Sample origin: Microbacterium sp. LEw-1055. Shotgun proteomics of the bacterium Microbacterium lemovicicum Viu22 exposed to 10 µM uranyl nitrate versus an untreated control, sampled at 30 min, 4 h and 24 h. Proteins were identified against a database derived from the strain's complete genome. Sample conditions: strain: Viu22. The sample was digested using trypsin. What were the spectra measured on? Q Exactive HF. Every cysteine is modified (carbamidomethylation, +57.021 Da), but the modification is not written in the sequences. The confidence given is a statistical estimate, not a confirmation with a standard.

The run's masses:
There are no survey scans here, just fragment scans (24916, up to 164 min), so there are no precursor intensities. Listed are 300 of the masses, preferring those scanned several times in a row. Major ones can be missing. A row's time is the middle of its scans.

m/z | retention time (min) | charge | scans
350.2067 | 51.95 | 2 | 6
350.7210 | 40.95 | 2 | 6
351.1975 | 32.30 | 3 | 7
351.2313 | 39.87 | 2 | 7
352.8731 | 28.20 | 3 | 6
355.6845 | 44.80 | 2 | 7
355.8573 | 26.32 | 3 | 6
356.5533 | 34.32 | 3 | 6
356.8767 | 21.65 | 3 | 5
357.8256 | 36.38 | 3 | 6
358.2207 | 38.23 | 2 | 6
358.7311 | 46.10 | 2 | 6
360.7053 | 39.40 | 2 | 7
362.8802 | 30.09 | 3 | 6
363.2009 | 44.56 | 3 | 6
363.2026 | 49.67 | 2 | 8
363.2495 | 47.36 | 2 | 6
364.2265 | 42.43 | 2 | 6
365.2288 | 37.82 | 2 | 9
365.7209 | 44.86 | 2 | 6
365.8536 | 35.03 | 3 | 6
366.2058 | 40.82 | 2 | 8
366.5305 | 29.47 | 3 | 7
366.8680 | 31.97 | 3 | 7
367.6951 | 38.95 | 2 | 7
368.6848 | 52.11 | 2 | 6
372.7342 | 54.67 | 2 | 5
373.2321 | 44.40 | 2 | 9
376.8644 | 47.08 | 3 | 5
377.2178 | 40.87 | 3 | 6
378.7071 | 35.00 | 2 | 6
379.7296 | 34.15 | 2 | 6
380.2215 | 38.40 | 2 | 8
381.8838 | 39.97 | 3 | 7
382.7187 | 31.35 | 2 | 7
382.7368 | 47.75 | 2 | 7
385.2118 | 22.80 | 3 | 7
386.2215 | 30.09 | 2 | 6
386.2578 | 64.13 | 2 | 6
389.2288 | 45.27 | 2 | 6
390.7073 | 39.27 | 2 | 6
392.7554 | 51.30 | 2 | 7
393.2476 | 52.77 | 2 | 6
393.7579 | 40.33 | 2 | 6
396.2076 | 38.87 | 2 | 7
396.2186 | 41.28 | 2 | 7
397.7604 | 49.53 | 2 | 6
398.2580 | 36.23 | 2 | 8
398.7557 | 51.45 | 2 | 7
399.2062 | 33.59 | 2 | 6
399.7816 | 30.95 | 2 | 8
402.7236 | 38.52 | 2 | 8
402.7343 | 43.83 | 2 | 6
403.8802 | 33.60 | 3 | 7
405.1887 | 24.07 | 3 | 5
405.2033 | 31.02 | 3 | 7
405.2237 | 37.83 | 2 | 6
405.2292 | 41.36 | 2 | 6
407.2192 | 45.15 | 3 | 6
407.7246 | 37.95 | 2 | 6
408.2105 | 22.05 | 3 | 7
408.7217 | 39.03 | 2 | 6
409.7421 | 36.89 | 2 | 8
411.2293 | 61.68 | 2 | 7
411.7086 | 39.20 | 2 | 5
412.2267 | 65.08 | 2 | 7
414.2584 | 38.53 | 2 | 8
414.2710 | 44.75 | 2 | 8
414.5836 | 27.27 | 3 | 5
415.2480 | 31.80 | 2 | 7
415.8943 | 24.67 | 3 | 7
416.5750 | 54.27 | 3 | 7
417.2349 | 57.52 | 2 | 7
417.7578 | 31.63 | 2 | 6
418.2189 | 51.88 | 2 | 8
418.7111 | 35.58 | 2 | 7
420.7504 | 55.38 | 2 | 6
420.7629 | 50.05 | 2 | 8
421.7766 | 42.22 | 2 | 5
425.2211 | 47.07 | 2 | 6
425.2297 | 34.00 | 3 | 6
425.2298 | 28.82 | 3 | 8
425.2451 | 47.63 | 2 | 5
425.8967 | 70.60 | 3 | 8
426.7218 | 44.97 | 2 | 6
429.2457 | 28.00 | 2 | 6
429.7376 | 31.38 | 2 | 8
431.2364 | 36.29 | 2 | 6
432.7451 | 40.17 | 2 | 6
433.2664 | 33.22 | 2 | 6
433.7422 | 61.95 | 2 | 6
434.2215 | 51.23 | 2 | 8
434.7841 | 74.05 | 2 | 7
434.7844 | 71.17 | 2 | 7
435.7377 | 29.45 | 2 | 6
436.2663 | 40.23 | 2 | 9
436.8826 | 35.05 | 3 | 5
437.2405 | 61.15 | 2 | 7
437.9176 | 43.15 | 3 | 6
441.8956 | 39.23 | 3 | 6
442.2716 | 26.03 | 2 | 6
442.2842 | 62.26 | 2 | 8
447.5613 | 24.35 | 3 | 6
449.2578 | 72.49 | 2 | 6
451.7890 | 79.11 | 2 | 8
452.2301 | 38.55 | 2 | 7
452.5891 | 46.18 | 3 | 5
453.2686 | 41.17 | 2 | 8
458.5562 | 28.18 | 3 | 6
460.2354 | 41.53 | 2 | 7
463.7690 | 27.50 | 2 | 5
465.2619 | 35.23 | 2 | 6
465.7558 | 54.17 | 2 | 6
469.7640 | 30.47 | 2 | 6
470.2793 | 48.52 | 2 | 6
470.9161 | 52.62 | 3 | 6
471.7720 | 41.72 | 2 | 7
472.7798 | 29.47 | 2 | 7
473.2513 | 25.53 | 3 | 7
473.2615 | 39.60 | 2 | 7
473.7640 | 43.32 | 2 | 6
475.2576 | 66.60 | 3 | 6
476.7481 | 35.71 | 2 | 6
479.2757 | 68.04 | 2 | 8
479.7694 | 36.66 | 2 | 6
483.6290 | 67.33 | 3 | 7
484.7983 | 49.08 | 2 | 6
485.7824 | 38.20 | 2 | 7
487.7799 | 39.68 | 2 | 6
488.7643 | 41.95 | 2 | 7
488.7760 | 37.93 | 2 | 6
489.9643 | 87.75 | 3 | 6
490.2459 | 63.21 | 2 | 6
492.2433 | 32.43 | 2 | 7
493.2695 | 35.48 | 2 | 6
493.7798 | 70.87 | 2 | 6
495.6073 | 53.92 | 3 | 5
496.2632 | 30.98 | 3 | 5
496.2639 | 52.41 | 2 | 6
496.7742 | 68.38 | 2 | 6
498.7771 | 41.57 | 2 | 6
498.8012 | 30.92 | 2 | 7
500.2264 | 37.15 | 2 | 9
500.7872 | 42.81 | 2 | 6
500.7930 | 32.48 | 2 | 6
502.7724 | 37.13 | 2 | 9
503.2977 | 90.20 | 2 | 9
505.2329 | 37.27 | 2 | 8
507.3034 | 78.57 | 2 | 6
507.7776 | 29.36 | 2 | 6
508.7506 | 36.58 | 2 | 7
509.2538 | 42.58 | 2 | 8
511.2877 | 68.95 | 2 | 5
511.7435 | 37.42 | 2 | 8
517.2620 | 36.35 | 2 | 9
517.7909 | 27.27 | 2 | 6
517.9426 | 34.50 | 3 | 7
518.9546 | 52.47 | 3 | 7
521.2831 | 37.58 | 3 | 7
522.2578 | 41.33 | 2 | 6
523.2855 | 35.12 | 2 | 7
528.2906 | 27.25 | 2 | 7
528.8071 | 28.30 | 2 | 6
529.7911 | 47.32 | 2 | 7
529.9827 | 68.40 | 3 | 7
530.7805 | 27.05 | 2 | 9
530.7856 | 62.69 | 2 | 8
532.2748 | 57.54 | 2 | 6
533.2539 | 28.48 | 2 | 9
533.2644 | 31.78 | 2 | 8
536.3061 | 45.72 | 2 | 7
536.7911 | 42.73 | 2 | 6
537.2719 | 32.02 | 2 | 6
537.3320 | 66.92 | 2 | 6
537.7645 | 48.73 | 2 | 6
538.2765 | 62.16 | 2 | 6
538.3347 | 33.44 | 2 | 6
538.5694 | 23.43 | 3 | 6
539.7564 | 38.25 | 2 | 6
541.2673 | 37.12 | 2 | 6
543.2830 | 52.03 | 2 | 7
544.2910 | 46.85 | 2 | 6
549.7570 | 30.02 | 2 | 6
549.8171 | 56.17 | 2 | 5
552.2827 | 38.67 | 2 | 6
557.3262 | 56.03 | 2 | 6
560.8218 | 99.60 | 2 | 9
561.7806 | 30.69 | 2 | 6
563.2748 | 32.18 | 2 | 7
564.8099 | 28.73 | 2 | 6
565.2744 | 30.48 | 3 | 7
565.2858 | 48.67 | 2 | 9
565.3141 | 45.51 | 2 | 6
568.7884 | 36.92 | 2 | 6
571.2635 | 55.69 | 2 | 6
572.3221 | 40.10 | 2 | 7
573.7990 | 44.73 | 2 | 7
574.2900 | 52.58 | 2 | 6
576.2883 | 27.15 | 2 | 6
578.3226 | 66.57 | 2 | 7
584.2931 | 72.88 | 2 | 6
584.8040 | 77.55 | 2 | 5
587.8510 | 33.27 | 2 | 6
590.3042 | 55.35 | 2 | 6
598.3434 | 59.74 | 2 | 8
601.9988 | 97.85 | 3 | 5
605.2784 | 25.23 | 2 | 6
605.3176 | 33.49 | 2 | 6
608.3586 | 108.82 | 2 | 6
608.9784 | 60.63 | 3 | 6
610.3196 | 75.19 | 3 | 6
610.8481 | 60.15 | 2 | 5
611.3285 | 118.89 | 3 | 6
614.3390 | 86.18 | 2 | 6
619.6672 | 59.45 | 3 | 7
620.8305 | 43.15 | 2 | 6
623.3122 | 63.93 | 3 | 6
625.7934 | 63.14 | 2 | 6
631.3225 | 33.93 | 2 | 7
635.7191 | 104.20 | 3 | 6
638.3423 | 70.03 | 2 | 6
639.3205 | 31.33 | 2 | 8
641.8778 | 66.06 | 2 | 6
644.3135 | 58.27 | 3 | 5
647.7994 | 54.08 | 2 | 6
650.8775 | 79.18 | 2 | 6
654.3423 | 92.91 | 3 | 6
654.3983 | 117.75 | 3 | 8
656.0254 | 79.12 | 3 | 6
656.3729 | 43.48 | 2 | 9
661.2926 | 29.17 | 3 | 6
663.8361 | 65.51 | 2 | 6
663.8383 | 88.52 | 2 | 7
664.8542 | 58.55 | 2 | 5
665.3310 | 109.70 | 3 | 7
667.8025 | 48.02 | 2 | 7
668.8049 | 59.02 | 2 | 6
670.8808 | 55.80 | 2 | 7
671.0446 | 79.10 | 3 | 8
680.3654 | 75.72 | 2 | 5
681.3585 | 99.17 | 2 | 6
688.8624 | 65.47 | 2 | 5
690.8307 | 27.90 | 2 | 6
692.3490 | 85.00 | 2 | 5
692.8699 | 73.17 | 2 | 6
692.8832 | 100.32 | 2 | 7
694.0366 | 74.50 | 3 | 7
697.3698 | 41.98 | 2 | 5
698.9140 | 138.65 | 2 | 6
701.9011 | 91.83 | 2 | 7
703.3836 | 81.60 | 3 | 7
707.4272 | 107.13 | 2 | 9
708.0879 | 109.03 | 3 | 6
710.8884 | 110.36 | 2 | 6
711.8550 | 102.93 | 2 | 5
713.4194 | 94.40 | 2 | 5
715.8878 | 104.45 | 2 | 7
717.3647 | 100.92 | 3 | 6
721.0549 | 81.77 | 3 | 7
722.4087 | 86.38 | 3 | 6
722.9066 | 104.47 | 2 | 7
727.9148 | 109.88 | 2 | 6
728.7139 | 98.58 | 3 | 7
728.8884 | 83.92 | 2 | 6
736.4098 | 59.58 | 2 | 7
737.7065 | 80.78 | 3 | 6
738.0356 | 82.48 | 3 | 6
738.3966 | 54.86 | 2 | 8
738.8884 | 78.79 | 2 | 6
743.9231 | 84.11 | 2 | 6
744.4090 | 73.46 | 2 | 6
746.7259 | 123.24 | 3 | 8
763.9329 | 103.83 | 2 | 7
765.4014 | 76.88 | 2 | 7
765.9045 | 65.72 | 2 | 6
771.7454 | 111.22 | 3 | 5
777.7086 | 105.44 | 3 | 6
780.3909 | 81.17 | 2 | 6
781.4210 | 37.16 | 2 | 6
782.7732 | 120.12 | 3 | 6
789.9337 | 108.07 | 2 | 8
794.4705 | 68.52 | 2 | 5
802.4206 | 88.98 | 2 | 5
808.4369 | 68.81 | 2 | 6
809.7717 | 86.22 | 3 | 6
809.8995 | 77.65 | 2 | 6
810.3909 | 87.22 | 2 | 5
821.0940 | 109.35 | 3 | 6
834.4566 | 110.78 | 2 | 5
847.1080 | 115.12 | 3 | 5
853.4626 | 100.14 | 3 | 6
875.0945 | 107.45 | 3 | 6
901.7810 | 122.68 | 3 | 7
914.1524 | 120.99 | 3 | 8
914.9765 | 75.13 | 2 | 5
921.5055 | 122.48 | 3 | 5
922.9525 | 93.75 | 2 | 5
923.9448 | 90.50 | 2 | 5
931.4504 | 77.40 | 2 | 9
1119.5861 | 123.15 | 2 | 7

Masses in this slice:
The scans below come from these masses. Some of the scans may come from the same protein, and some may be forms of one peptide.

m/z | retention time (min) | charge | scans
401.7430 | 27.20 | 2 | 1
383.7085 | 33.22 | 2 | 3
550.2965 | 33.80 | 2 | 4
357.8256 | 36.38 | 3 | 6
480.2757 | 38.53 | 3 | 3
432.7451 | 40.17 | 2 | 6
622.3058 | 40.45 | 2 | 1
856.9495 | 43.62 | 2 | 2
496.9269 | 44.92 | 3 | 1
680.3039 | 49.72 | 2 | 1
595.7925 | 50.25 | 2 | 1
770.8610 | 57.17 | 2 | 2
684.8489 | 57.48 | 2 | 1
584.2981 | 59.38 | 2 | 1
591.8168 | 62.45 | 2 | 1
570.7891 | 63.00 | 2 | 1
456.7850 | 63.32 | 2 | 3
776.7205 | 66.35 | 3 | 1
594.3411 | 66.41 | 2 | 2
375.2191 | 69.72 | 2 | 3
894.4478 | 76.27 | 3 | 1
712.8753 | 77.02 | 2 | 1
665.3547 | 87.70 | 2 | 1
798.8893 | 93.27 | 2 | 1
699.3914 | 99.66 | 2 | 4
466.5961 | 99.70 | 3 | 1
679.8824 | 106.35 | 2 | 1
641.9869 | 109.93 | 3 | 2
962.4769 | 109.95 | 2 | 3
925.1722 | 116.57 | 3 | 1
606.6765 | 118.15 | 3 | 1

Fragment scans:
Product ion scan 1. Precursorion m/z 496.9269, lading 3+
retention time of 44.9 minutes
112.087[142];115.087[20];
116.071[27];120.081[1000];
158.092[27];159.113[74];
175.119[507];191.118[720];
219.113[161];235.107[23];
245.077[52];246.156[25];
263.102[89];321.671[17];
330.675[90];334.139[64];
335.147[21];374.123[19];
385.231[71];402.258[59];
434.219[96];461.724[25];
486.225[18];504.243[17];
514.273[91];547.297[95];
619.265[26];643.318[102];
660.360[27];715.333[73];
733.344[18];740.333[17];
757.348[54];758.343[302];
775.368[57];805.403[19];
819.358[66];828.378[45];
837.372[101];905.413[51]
Interpretation: none found

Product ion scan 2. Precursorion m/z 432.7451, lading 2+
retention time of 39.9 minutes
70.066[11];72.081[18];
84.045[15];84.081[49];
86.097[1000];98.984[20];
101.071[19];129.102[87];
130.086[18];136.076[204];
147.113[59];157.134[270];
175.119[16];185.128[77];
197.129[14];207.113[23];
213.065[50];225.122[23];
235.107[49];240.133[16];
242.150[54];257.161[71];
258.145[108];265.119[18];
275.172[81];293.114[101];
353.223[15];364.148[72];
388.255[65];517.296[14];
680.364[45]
Interpretation: LAYEIQK
Certainty: high, 99%
Next best: n/a
From: 30S ribosomal protein S6 (rpsF, A0ACD4B662, Microbacterium maritypicum)
Identified fragments: Imm-L/I (86.097), a2 (157.134), Imm-Y (136.076), y2-NH3 (258.145), internal YE (293.114), y1-H2O (129.102), y2 (275.172), b2 (185.128), internal AYE (364.148), y2-H2O (257.161), y3 (388.255), y1 (147.113), internal IQ (242.150), Imm-K-NH3 (84.081), internal AY (235.107), y5 (680.364), internal AY-CO (207.113), Imm-Q (101.071), internal YE-CO (265.119), y1-NH3 (130.086), Imm-E-H2O (84.045), y4 (517.296)

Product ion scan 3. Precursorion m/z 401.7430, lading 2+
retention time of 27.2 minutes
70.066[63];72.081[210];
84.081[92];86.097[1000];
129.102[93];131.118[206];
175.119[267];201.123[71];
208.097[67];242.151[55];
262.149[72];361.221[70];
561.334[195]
Interpretation: LQTVVSR
Certainty: high, 98%
Next best: n/a
From: Amidohydrolase (DC432_12860, A0A2T7W7Q4, Microbacterium testaceum)
Identified fragments: Imm-L/I (86.097), y1 (175.119), Imm-V (72.081), y5 (561.334), y2 (262.149), internal TV (201.123), y3 (361.221), b2 (242.151)

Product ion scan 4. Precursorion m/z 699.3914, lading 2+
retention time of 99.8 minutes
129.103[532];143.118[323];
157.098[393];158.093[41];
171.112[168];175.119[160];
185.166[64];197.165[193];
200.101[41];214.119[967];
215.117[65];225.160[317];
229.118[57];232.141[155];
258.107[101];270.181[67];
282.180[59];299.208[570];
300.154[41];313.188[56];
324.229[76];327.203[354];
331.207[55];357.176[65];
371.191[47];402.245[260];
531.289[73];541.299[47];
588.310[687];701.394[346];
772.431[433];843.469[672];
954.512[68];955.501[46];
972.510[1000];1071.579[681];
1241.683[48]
Interpretation: GVGLVEAALGEAVGR
Certainty: high, 99%
Next best: n/a
Identified fragments: y10 (972.510), b3 (214.119), y6 (588.310), y11 (1071.579), y9 (843.469), a4 (299.208), a2 (129.103), y8 (772.431), b2 (157.098), b4 (327.203), y7 (701.394), internal GL-CO (143.118), y4 (402.245), internal GL (171.112), y1 (175.119), y2 (232.141), internal GEA (258.107), y5 (531.289), internal VGL (270.181), y2-NH3 (215.117), internal GEAV (357.176), internal VE (229.118), internal AALG (313.188), y3 (331.207), y13 (1241.683), internal VEAA (371.191), internal VEA (300.154), y1-NH3 (158.093)

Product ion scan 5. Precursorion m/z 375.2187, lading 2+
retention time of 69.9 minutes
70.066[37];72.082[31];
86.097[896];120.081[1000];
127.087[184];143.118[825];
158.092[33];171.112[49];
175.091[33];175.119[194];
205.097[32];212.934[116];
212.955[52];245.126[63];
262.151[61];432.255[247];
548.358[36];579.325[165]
Interpretation: GLFGLSR
Certainty: high, 98%
Next best: n/a
Identified fragments: Imm-F (120.081), Imm-L/I (86.097), a2 (143.118), y4 (432.255), y1 (175.119), y5 (579.325), y2-NH3 (245.126), y2 (262.151), b2 (171.112), y1-NH3 (158.092), internal FG (205.097)

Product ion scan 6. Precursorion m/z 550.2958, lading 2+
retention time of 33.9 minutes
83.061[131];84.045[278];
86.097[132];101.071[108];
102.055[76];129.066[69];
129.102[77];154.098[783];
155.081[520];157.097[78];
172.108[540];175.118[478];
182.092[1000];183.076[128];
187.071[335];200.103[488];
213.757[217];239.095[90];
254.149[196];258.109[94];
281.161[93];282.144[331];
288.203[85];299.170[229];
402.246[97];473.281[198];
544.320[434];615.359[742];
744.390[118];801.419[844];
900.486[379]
Interpretation: QAVGEAAANIR
Certainty: high, 99%
Next best: n/a
From: Large ribosomal subunit protein uL6 (rplF, A0A4Y3QGI5, Microbacterium testaceum)
Identified fragments: b2-H2O (182.092), y8 (801.419), y6 (615.359), a2 (172.108), b2 (200.103), y1 (175.118), y5 (544.320), y9 (900.486), internal GE (187.071), b3-NH3 (282.144), Imm-E-H2O (84.045), b3 (299.170), y4 (473.281), Imm-L/I (86.097), b2-NH3 (183.076), y7 (744.390), a1 (101.071), y3 (402.246), internal GEA (258.109), b3-H2O (281.161), y2 (288.203), internal VG (157.097), internal VG-CO (129.102), Imm-E (102.055)

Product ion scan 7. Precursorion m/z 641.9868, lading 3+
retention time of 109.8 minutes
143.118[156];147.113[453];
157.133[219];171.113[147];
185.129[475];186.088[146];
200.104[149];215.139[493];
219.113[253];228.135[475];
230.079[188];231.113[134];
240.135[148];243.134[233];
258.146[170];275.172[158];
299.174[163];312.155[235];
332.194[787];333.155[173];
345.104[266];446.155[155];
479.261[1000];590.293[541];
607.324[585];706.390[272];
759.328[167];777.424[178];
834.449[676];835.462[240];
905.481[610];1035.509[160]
Interpretation: GGDDTLFALEAGAVQFGQK
Certainty: high, 99%
Next best: n/a
Identified fragments: y4 (479.261), y3 (332.194), y8 (834.449), y9 (905.481), y5 (607.324), y5-NH3 (590.293), internal TL (215.139), internal AL (185.129), internal VQ (228.135), y1 (147.113), y6 (706.390), b4 (345.104), internal FA (219.113), internal LE (243.134), internal AL-CO (157.133), b3 (230.079), y7 (777.424), internal QFG (333.155), y2-NH3 (258.146), b8-H2O (759.328), internal AVQ (299.174), y2 (275.172), internal AV-CO (143.118), b5 (446.155), internal AGA (200.104), y4 2+ (240.135), internal AV (171.113), internal GQ (186.088)

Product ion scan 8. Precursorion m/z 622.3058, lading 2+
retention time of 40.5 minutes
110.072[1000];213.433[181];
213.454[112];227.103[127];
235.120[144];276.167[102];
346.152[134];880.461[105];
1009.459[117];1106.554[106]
Interpretation: HPELSFQETR
Certainty: fairly high, 90%
Next best: n/a
From: Amidohydrolase (DC432_12860, A0A2T7W7Q4, Microbacterium testaceum)
Identified fragments: Imm-H (110.072), b2 (235.120), b3-H2O (346.152), internal PE (227.103), y9 (1106.554), y7 (880.461), y2 (276.167)

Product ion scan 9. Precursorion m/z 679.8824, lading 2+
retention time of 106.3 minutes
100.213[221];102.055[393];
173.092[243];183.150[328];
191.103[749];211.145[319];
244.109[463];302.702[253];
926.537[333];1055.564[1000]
Interpretation: VRVETLIDELTA
Certainty: fairly high, 90%
Next best: n/a
Identified fragments: b9 (1055.564), y2 (191.103), Imm-E (102.055), b8 (926.537), y2-H2O (173.092)

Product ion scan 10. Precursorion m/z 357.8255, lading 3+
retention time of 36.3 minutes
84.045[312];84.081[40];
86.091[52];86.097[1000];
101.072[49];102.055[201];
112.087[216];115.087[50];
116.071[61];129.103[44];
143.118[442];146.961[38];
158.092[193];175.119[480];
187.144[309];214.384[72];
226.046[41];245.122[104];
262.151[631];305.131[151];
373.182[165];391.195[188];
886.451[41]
Interpretation: not identified

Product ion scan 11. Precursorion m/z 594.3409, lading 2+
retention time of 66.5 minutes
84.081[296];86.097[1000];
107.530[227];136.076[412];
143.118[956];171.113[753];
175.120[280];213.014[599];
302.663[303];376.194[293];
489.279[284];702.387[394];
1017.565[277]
Interpretation: AVTTLNVLSGGR
Certainty: fairly high, 90%
Next best: n/a
Identified fragments: Imm-L/I (86.097), a2 (143.118), b2 (171.113), y7 (702.387), y4 (376.194), y5 (489.279), y1 (175.120), y10 (1017.565)

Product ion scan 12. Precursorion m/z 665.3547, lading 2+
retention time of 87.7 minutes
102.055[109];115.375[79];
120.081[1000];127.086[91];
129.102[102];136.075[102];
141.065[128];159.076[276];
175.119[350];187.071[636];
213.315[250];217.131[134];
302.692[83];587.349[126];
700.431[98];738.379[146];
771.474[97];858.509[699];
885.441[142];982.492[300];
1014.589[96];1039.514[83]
Interpretation: GEEGVSAIVEAIR
Certainty: high, 99%
Next best: n/a
Identified fragments: y8 (858.509), b2 (187.071), y1 (175.119), a2 (159.076), y5 (587.349), Imm-E (102.055), y6 (700.431), y7 (771.474), y10 (1014.589)
Probably co-isolated: SGFGPFASEIYR [z=2] - y6 (738.379), y7 (885.441), y8 (982.492), y9 (1039.514)

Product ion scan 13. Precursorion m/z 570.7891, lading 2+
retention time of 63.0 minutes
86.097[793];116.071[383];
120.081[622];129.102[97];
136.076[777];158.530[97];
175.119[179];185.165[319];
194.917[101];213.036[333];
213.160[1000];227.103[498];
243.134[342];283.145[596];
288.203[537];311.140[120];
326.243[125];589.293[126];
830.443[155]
Interpretation: YFAAVGEDIR
Certainty: fairly high, 90%
Next best: n/a
Identified fragments: Imm-L/I (86.097), Imm-Y (136.076), Imm-F (120.081), a2 (283.145), y2 (288.203), y1 (175.119), y8 (830.443), y5 (589.293), b2 (311.140)

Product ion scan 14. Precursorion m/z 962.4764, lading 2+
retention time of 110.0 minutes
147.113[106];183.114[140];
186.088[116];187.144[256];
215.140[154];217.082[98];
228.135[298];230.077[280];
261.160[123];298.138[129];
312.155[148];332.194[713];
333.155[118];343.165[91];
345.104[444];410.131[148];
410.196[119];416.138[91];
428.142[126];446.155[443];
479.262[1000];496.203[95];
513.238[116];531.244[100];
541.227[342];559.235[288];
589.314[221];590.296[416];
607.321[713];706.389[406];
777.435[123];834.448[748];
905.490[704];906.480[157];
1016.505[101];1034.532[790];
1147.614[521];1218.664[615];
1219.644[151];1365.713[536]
Same neutral mass as scan 7, at another charge and at about the same time. The peaks in common include that scan's y1, y3, y4, y5, y6, y7, y8 and y9.
Interpretation: GGDDTLFALEAGAVQFGQK
Certainty: high, 99%
Next best: n/a
Identified fragments: y4 (479.262), y10 (1034.532), y8 (834.448), y3 (332.194), y5 (607.321), y9 (905.490), y12 (1218.664), y13 (1365.713), y11 (1147.614), b4 (345.104), b5 (446.155), y5-NH3 (590.296), y6 (706.389), b6-H2O (541.227), internal VQ (228.135), b6 (559.235), b3 (230.077), internal TL-CO (187.144), internal TL (215.140), b5-H2O (428.142), internal LF (261.160), y7 (777.435), internal QFG (333.155), internal GQ (186.088), y1 (147.113), y10-H2O (1016.505), a6 (531.244), internal DT (217.082)

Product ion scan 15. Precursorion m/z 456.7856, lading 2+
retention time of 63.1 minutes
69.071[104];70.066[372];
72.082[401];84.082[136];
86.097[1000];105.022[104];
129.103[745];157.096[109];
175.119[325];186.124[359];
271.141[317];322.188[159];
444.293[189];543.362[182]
Interpretation: GVNVVGLVR
Certainty: high, 99%
Next best: n/a
From: Oxidoreductase/dehydrogenase (MTE01_30250, A0A4Y3QSS4, Microbacterium testaceum)
Identified fragments: Imm-L/I (86.097), a2 (129.103), Imm-V (72.082), y1 (175.119), b3 (271.141), y4 (444.293), y5 (543.362), b2 (157.096)

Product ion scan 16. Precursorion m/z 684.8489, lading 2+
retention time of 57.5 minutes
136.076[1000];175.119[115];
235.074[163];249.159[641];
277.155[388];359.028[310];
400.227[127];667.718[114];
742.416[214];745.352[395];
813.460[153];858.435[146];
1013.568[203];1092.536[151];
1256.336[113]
Interpretation: YIYAIGGNAEAAR
Certainty: fairly high, 90%
Next best: n/a
Identified fragments: Imm-Y (136.076), a2 (249.159), y8 (745.352), b2 (277.155), y11 (1092.536), y9 (858.435), y1 (175.119)

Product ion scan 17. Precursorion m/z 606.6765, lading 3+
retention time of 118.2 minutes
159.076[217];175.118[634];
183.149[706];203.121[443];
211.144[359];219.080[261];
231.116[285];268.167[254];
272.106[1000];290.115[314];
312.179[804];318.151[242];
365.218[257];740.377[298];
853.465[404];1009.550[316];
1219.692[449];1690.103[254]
Interpretation: ASMVLPPLGVLWLEHR
Certainty: high, 99%
Next best: n/a
Identified fragments: b3-H2O (272.106), y2 (312.179), internal LP-CO (183.149), y1 (175.118), y10 (1219.692), internal MV-CO (203.121), y6 (853.465), internal LP (211.144), y8 (1009.550), b3 (290.115), y5 (740.377), internal MV (231.116), internal SM (219.080), internal PPLG (365.218), b2 (159.076)

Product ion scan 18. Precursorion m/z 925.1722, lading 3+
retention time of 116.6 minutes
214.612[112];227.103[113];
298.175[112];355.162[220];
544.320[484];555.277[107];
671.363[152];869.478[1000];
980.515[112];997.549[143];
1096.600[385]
Interpretation: LLTDVELPVTPEQLEVQPIDAQAVR
Certainty: low, 60%
Next best: n/a
Identified fragments: y8 (869.478), y5 (544.320), y10 (1096.600), internal PEQ (355.162), b6 (671.363), y9 (997.549), internal PE (227.103), internal PVT (298.175), y9-NH3 (980.515)

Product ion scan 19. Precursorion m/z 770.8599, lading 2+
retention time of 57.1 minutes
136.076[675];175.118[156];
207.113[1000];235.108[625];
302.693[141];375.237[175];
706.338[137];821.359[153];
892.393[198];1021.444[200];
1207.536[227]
Interpretation: AYVSVEADESDSLR
Certainty: high, 99%
Next best: n/a
Identified fragments: a2 (207.113), Imm-Y (136.076), b2 (235.108), y11 (1207.536), y9 (1021.444), y8 (892.393), y3 (375.237), y1 (175.118), y7 (821.359), y6 (706.338)

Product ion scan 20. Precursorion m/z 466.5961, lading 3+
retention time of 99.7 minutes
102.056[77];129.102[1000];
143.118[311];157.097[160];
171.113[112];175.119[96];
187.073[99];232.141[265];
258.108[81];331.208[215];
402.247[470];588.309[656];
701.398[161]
Same neutral mass as scan 4, at another charge and at about the same time. Recurring here: that scan's b2, y1, y2, y3, y4, y6 and y7.
Interpretation: GVGLVEAALGEAVGR
Certainty: high, 99%
Next best: n/a
Identified fragments: a2 (129.102), y6 (588.309), y4 (402.247), internal GL-CO (143.118), y2 (232.141), y3 (331.208), y7 (701.398), b2 (157.097), internal GL (171.113), internal GE (187.073), y1 (175.119), internal GEA (258.108), Imm-E (102.056)

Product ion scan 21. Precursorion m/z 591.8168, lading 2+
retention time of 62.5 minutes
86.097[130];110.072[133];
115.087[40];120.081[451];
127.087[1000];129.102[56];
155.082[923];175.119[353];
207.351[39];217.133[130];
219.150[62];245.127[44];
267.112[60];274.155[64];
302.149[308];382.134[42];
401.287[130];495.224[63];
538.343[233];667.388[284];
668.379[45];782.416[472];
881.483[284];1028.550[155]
Interpretation: GPFVDEHLLR
Certainty: high, 99%
Next best: n/a
From: Small ribosomal subunit protein uS19 (rpsS, A0A147EWT3, Microbacterium testaceum)
Identified fragments: a2 (127.087), b2 (155.082), y6 (782.416), Imm-F (120.081), y1 (175.119), b3 (302.149), y7 (881.483), y5 (667.388), y4 (538.343), y8 (1028.550), Imm-H (110.072), y3 (401.287), Imm-L/I (86.097), internal PF-CO (217.133), a3 (274.155), internal PF (245.127), internal DEH (382.134)

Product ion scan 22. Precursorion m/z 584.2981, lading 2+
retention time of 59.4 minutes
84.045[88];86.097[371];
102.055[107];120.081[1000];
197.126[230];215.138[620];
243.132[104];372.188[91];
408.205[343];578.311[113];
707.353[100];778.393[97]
Interpretation: ELFAEGISSSK
Certainty: high, 99%
Next best: n/a
From: GMP reductase (guaB1, A0A2T7WXU0, Microbacterium testaceum)
Identified fragments: Imm-F (120.081), a2 (215.138), Imm-L/I (86.097), y4 (408.205), y6 (578.311), a1 (102.055), b2 (243.132), y7 (707.353), y8 (778.393), b3-H2O (372.188), Imm-E-H2O (84.045)

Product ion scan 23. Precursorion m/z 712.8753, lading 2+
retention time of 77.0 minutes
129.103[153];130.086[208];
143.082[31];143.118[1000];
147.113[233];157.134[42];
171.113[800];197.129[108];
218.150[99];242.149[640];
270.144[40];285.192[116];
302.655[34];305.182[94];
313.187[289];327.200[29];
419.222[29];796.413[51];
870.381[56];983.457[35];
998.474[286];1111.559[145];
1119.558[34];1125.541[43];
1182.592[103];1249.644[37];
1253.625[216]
Interpretation: no reliable match

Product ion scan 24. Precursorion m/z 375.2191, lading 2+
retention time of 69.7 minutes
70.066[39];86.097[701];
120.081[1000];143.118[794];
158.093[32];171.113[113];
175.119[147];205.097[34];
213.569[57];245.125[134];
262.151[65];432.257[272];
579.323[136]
The same precursor as scan 5 and at about the same time. Recurring here: that scan's b2, y1, y2, y4 and y5.
Interpretation: GLFGLSR
Certainty: high, 98%
Next best: n/a
Identified fragments: Imm-F (120.081), a2 (143.118), Imm-L/I (86.097), y4 (432.257), y1 (175.119), y5 (579.323), y2-NH3 (245.125), b2 (171.113), y2 (262.151), internal FG (205.097), y1-NH3 (158.093)

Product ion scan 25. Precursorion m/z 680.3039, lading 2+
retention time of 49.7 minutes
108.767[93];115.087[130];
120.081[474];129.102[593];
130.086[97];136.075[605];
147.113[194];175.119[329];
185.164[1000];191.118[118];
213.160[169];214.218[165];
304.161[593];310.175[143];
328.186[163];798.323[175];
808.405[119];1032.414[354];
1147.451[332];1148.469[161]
Interpretation: IVDAYSEYDER
Certainty: high, 99%
Next best: n/a
Identified fragments: a2 (185.164), Imm-Y (136.075), y2 (304.161), y9 (1147.451), y1 (175.119), y6 (798.323), b2 (213.160), b3 (328.186), b3-H2O (310.175)

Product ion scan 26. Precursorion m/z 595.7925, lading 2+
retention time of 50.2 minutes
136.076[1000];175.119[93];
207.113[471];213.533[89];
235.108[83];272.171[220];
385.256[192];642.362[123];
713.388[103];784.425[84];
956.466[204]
Interpretation: AYGDAAAADIPR
Certainty: high, 99%
Next best: n/a
Identified fragments: Imm-Y (136.076), a2 (207.113), y2 (272.171), y10 (956.466), y3 (385.256), y6 (642.362), y7 (713.388), y1 (175.119), y8 (784.425), b2 (235.108)

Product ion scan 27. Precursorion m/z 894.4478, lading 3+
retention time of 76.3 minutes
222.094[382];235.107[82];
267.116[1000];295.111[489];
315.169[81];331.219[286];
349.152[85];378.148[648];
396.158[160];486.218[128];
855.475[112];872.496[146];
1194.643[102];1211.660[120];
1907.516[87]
Interpretation: MYTVNAYAAPSATEPLEPTTIERR
Certainty: low, 60%
Next best: n/a
Identified fragments: a2 (267.116), b3-H2O (378.148), b2 (295.111), y2 (331.219), b3 (396.158), y7 (872.496), internal PSATE (486.218), y10 (1211.660), y7-NH3 (855.475), y10-NH3 (1194.643), internal NAY (349.152), internal AY (235.107), internal TVN (315.169)

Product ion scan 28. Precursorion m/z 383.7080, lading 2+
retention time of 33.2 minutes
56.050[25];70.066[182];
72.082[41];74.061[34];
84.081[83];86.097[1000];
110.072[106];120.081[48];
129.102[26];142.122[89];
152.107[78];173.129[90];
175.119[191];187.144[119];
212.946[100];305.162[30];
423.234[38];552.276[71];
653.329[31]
Interpretation: LTYAGNK
Certainty: fairly high, 90%
Next best: n/a
From: a variant or close relative of dTDP-glucose 4,6-dehydratase (NS220_11990, A0A147EVQ8, Microbacterium testaceum)
Identified fragments: Imm-L/I (86.097), a2 (187.144), Imm-K-NH3 (84.081), y5 (552.276), Imm-T (74.061), y6 (653.329), y1-H2O (129.102)

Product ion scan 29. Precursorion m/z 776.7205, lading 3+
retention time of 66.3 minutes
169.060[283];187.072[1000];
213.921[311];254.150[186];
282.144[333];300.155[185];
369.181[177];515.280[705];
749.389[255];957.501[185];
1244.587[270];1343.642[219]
Interpretation: EGLADGTIDIVATDHAPHPAEAK
Certainty: fairly high, 90%
Next best: n/a
From: Dihydroorotase (pyrC, A0A147F4X9, Microbacterium testaceum)
Identified fragments: b2 (187.072), y5 (515.280), b3-H2O (282.144), b2-H2O (169.060), y12 (1244.587), y7 (749.389), b3 (300.155), y9 (957.501)

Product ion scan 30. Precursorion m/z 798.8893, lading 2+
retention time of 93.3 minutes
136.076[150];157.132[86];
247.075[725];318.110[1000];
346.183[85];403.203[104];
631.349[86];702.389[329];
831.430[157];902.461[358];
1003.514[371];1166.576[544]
Interpretation: MDAIYTAEALATGGGR
Certainty: high, 99%
Next best: n/a
Identified fragments: b3 (318.110), b2 (247.075), y12 (1166.576), y11 (1003.514), y10 (902.461), y8 (702.389), y9 (831.430), Imm-Y (136.076), y7 (631.349), y4 (346.183)

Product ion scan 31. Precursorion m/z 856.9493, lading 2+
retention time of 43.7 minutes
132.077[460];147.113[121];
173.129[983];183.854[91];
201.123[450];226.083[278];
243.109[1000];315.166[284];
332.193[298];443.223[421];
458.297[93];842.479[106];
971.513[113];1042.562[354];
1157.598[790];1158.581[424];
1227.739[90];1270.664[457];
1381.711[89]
Interpretation: SLNQIDAENNRPTLK
Certainty: high, 99%
Next best: n/a
Identified fragments: internal NQ (243.109), a2 (173.129), y10 (1157.598), y11 (1270.664), b2 (201.123), b4 (443.223), y9 (1042.562), b3 (315.166), y1 (147.113), y8 (971.513), y7 (842.479), y4 (458.297), y12-NH3 (1381.711)

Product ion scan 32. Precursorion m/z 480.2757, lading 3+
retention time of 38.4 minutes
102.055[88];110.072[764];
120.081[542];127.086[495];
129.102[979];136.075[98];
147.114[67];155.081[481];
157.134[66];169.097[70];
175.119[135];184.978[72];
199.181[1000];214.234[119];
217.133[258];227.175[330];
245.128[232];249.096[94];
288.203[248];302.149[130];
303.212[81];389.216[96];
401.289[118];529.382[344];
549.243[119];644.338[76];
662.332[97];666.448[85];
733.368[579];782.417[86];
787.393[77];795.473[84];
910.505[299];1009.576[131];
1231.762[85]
Interpretation: KGPFVDEHLLRK
Certainty: high, 99%
Next best: n/a
From: Small ribosomal subunit protein uS19 (rpsS, A0A147EWT3, Microbacterium testaceum)
Identified fragments: y1-H2O (129.102), Imm-H (110.072), Imm-F (120.081), y4 (529.382), y7 (910.505), y8 (1009.576), internal GPF (302.149), Imm-E (102.055), y5 (666.448), y6 (795.473), y2 (303.212), b6 (644.338), b2-NH3 (169.097), y1 (147.114)

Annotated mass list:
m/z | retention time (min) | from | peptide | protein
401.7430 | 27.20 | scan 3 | LQTVVSR | Amidohydrolase (A0A2T7W7Q4)
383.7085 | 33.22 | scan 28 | LTYAGNK | a variant or close relative of dTDP-glucose 4,6-dehydratase (A0A147EVQ8)
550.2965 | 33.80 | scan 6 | QAVGEAAANIR | rplF
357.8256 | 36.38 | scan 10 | unassigned | -
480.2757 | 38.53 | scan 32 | KGPFVDEHLLRK | rpsS
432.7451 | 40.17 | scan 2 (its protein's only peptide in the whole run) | LAYEIQK | rpsF (rests on one peptide)
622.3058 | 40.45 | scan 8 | HPELSFQETR | Amidohydrolase (A0A2T7W7Q4)
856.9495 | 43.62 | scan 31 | SLNQIDAENNRPTLK | -
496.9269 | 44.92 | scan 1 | unassigned | -
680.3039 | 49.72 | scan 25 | IVDAYSEYDER | -
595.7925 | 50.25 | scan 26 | AYGDAAAADIPR | -
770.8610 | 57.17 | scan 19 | AYVSVEADESDSLR | -
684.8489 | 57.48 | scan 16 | YIYAIGGNAEAAR | -
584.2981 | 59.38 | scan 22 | ELFAEGISSSK | guaB1
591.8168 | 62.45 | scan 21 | GPFVDEHLLR | rpsS
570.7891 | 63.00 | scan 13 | YFAAVGEDIR | -
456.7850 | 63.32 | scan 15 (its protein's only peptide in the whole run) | GVNVVGLVR | Oxidoreductase/dehydrogenase (A0A4Y3QSS4) (rests on one peptide)
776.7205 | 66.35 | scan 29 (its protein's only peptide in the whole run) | EGLADGTIDIVATDHAPHPAEAK | pyrC (rests on one peptide)
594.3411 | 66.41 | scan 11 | AVTTLNVLSGGR | -
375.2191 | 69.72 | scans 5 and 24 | GLFGLSR | -
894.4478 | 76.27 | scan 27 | MYTVNAYAAPSATEPLEPTTIERR (uncertain) | -
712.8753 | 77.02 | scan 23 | unassigned | -
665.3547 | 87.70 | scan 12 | GEEGVSAIVEAIR | -
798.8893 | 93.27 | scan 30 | MDAIYTAEALATGGGR | -
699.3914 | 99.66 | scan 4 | GVGLVEAALGEAVGR | -
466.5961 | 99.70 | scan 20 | GVGLVEAALGEAVGR | -
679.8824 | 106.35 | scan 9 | VRVETLIDELTA | -
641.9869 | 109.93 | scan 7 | GGDDTLFALEAGAVQFGQK | -
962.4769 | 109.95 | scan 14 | GGDDTLFALEAGAVQFGQK | -
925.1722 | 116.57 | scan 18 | LLTDVELPVTPEQLEVQPIDAQAVR (uncertain) | -
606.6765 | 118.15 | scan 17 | ASMVLPPLGVLWLEHR | -

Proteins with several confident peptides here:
- Scans 3 and 8: 2 peptides of Amidohydrolase (DC432_12860, A0A2T7W7Q4, Microbacterium testaceum). These scans cover residues 15-24 and 217-223 of its 404 residues.
- Scans 21 and 32: 2 peptides of Small ribosomal subunit protein uS19 (rpsS, A0A147EWT3, Microbacterium testaceum). These scans cover residues 7-18 of its 93 residues.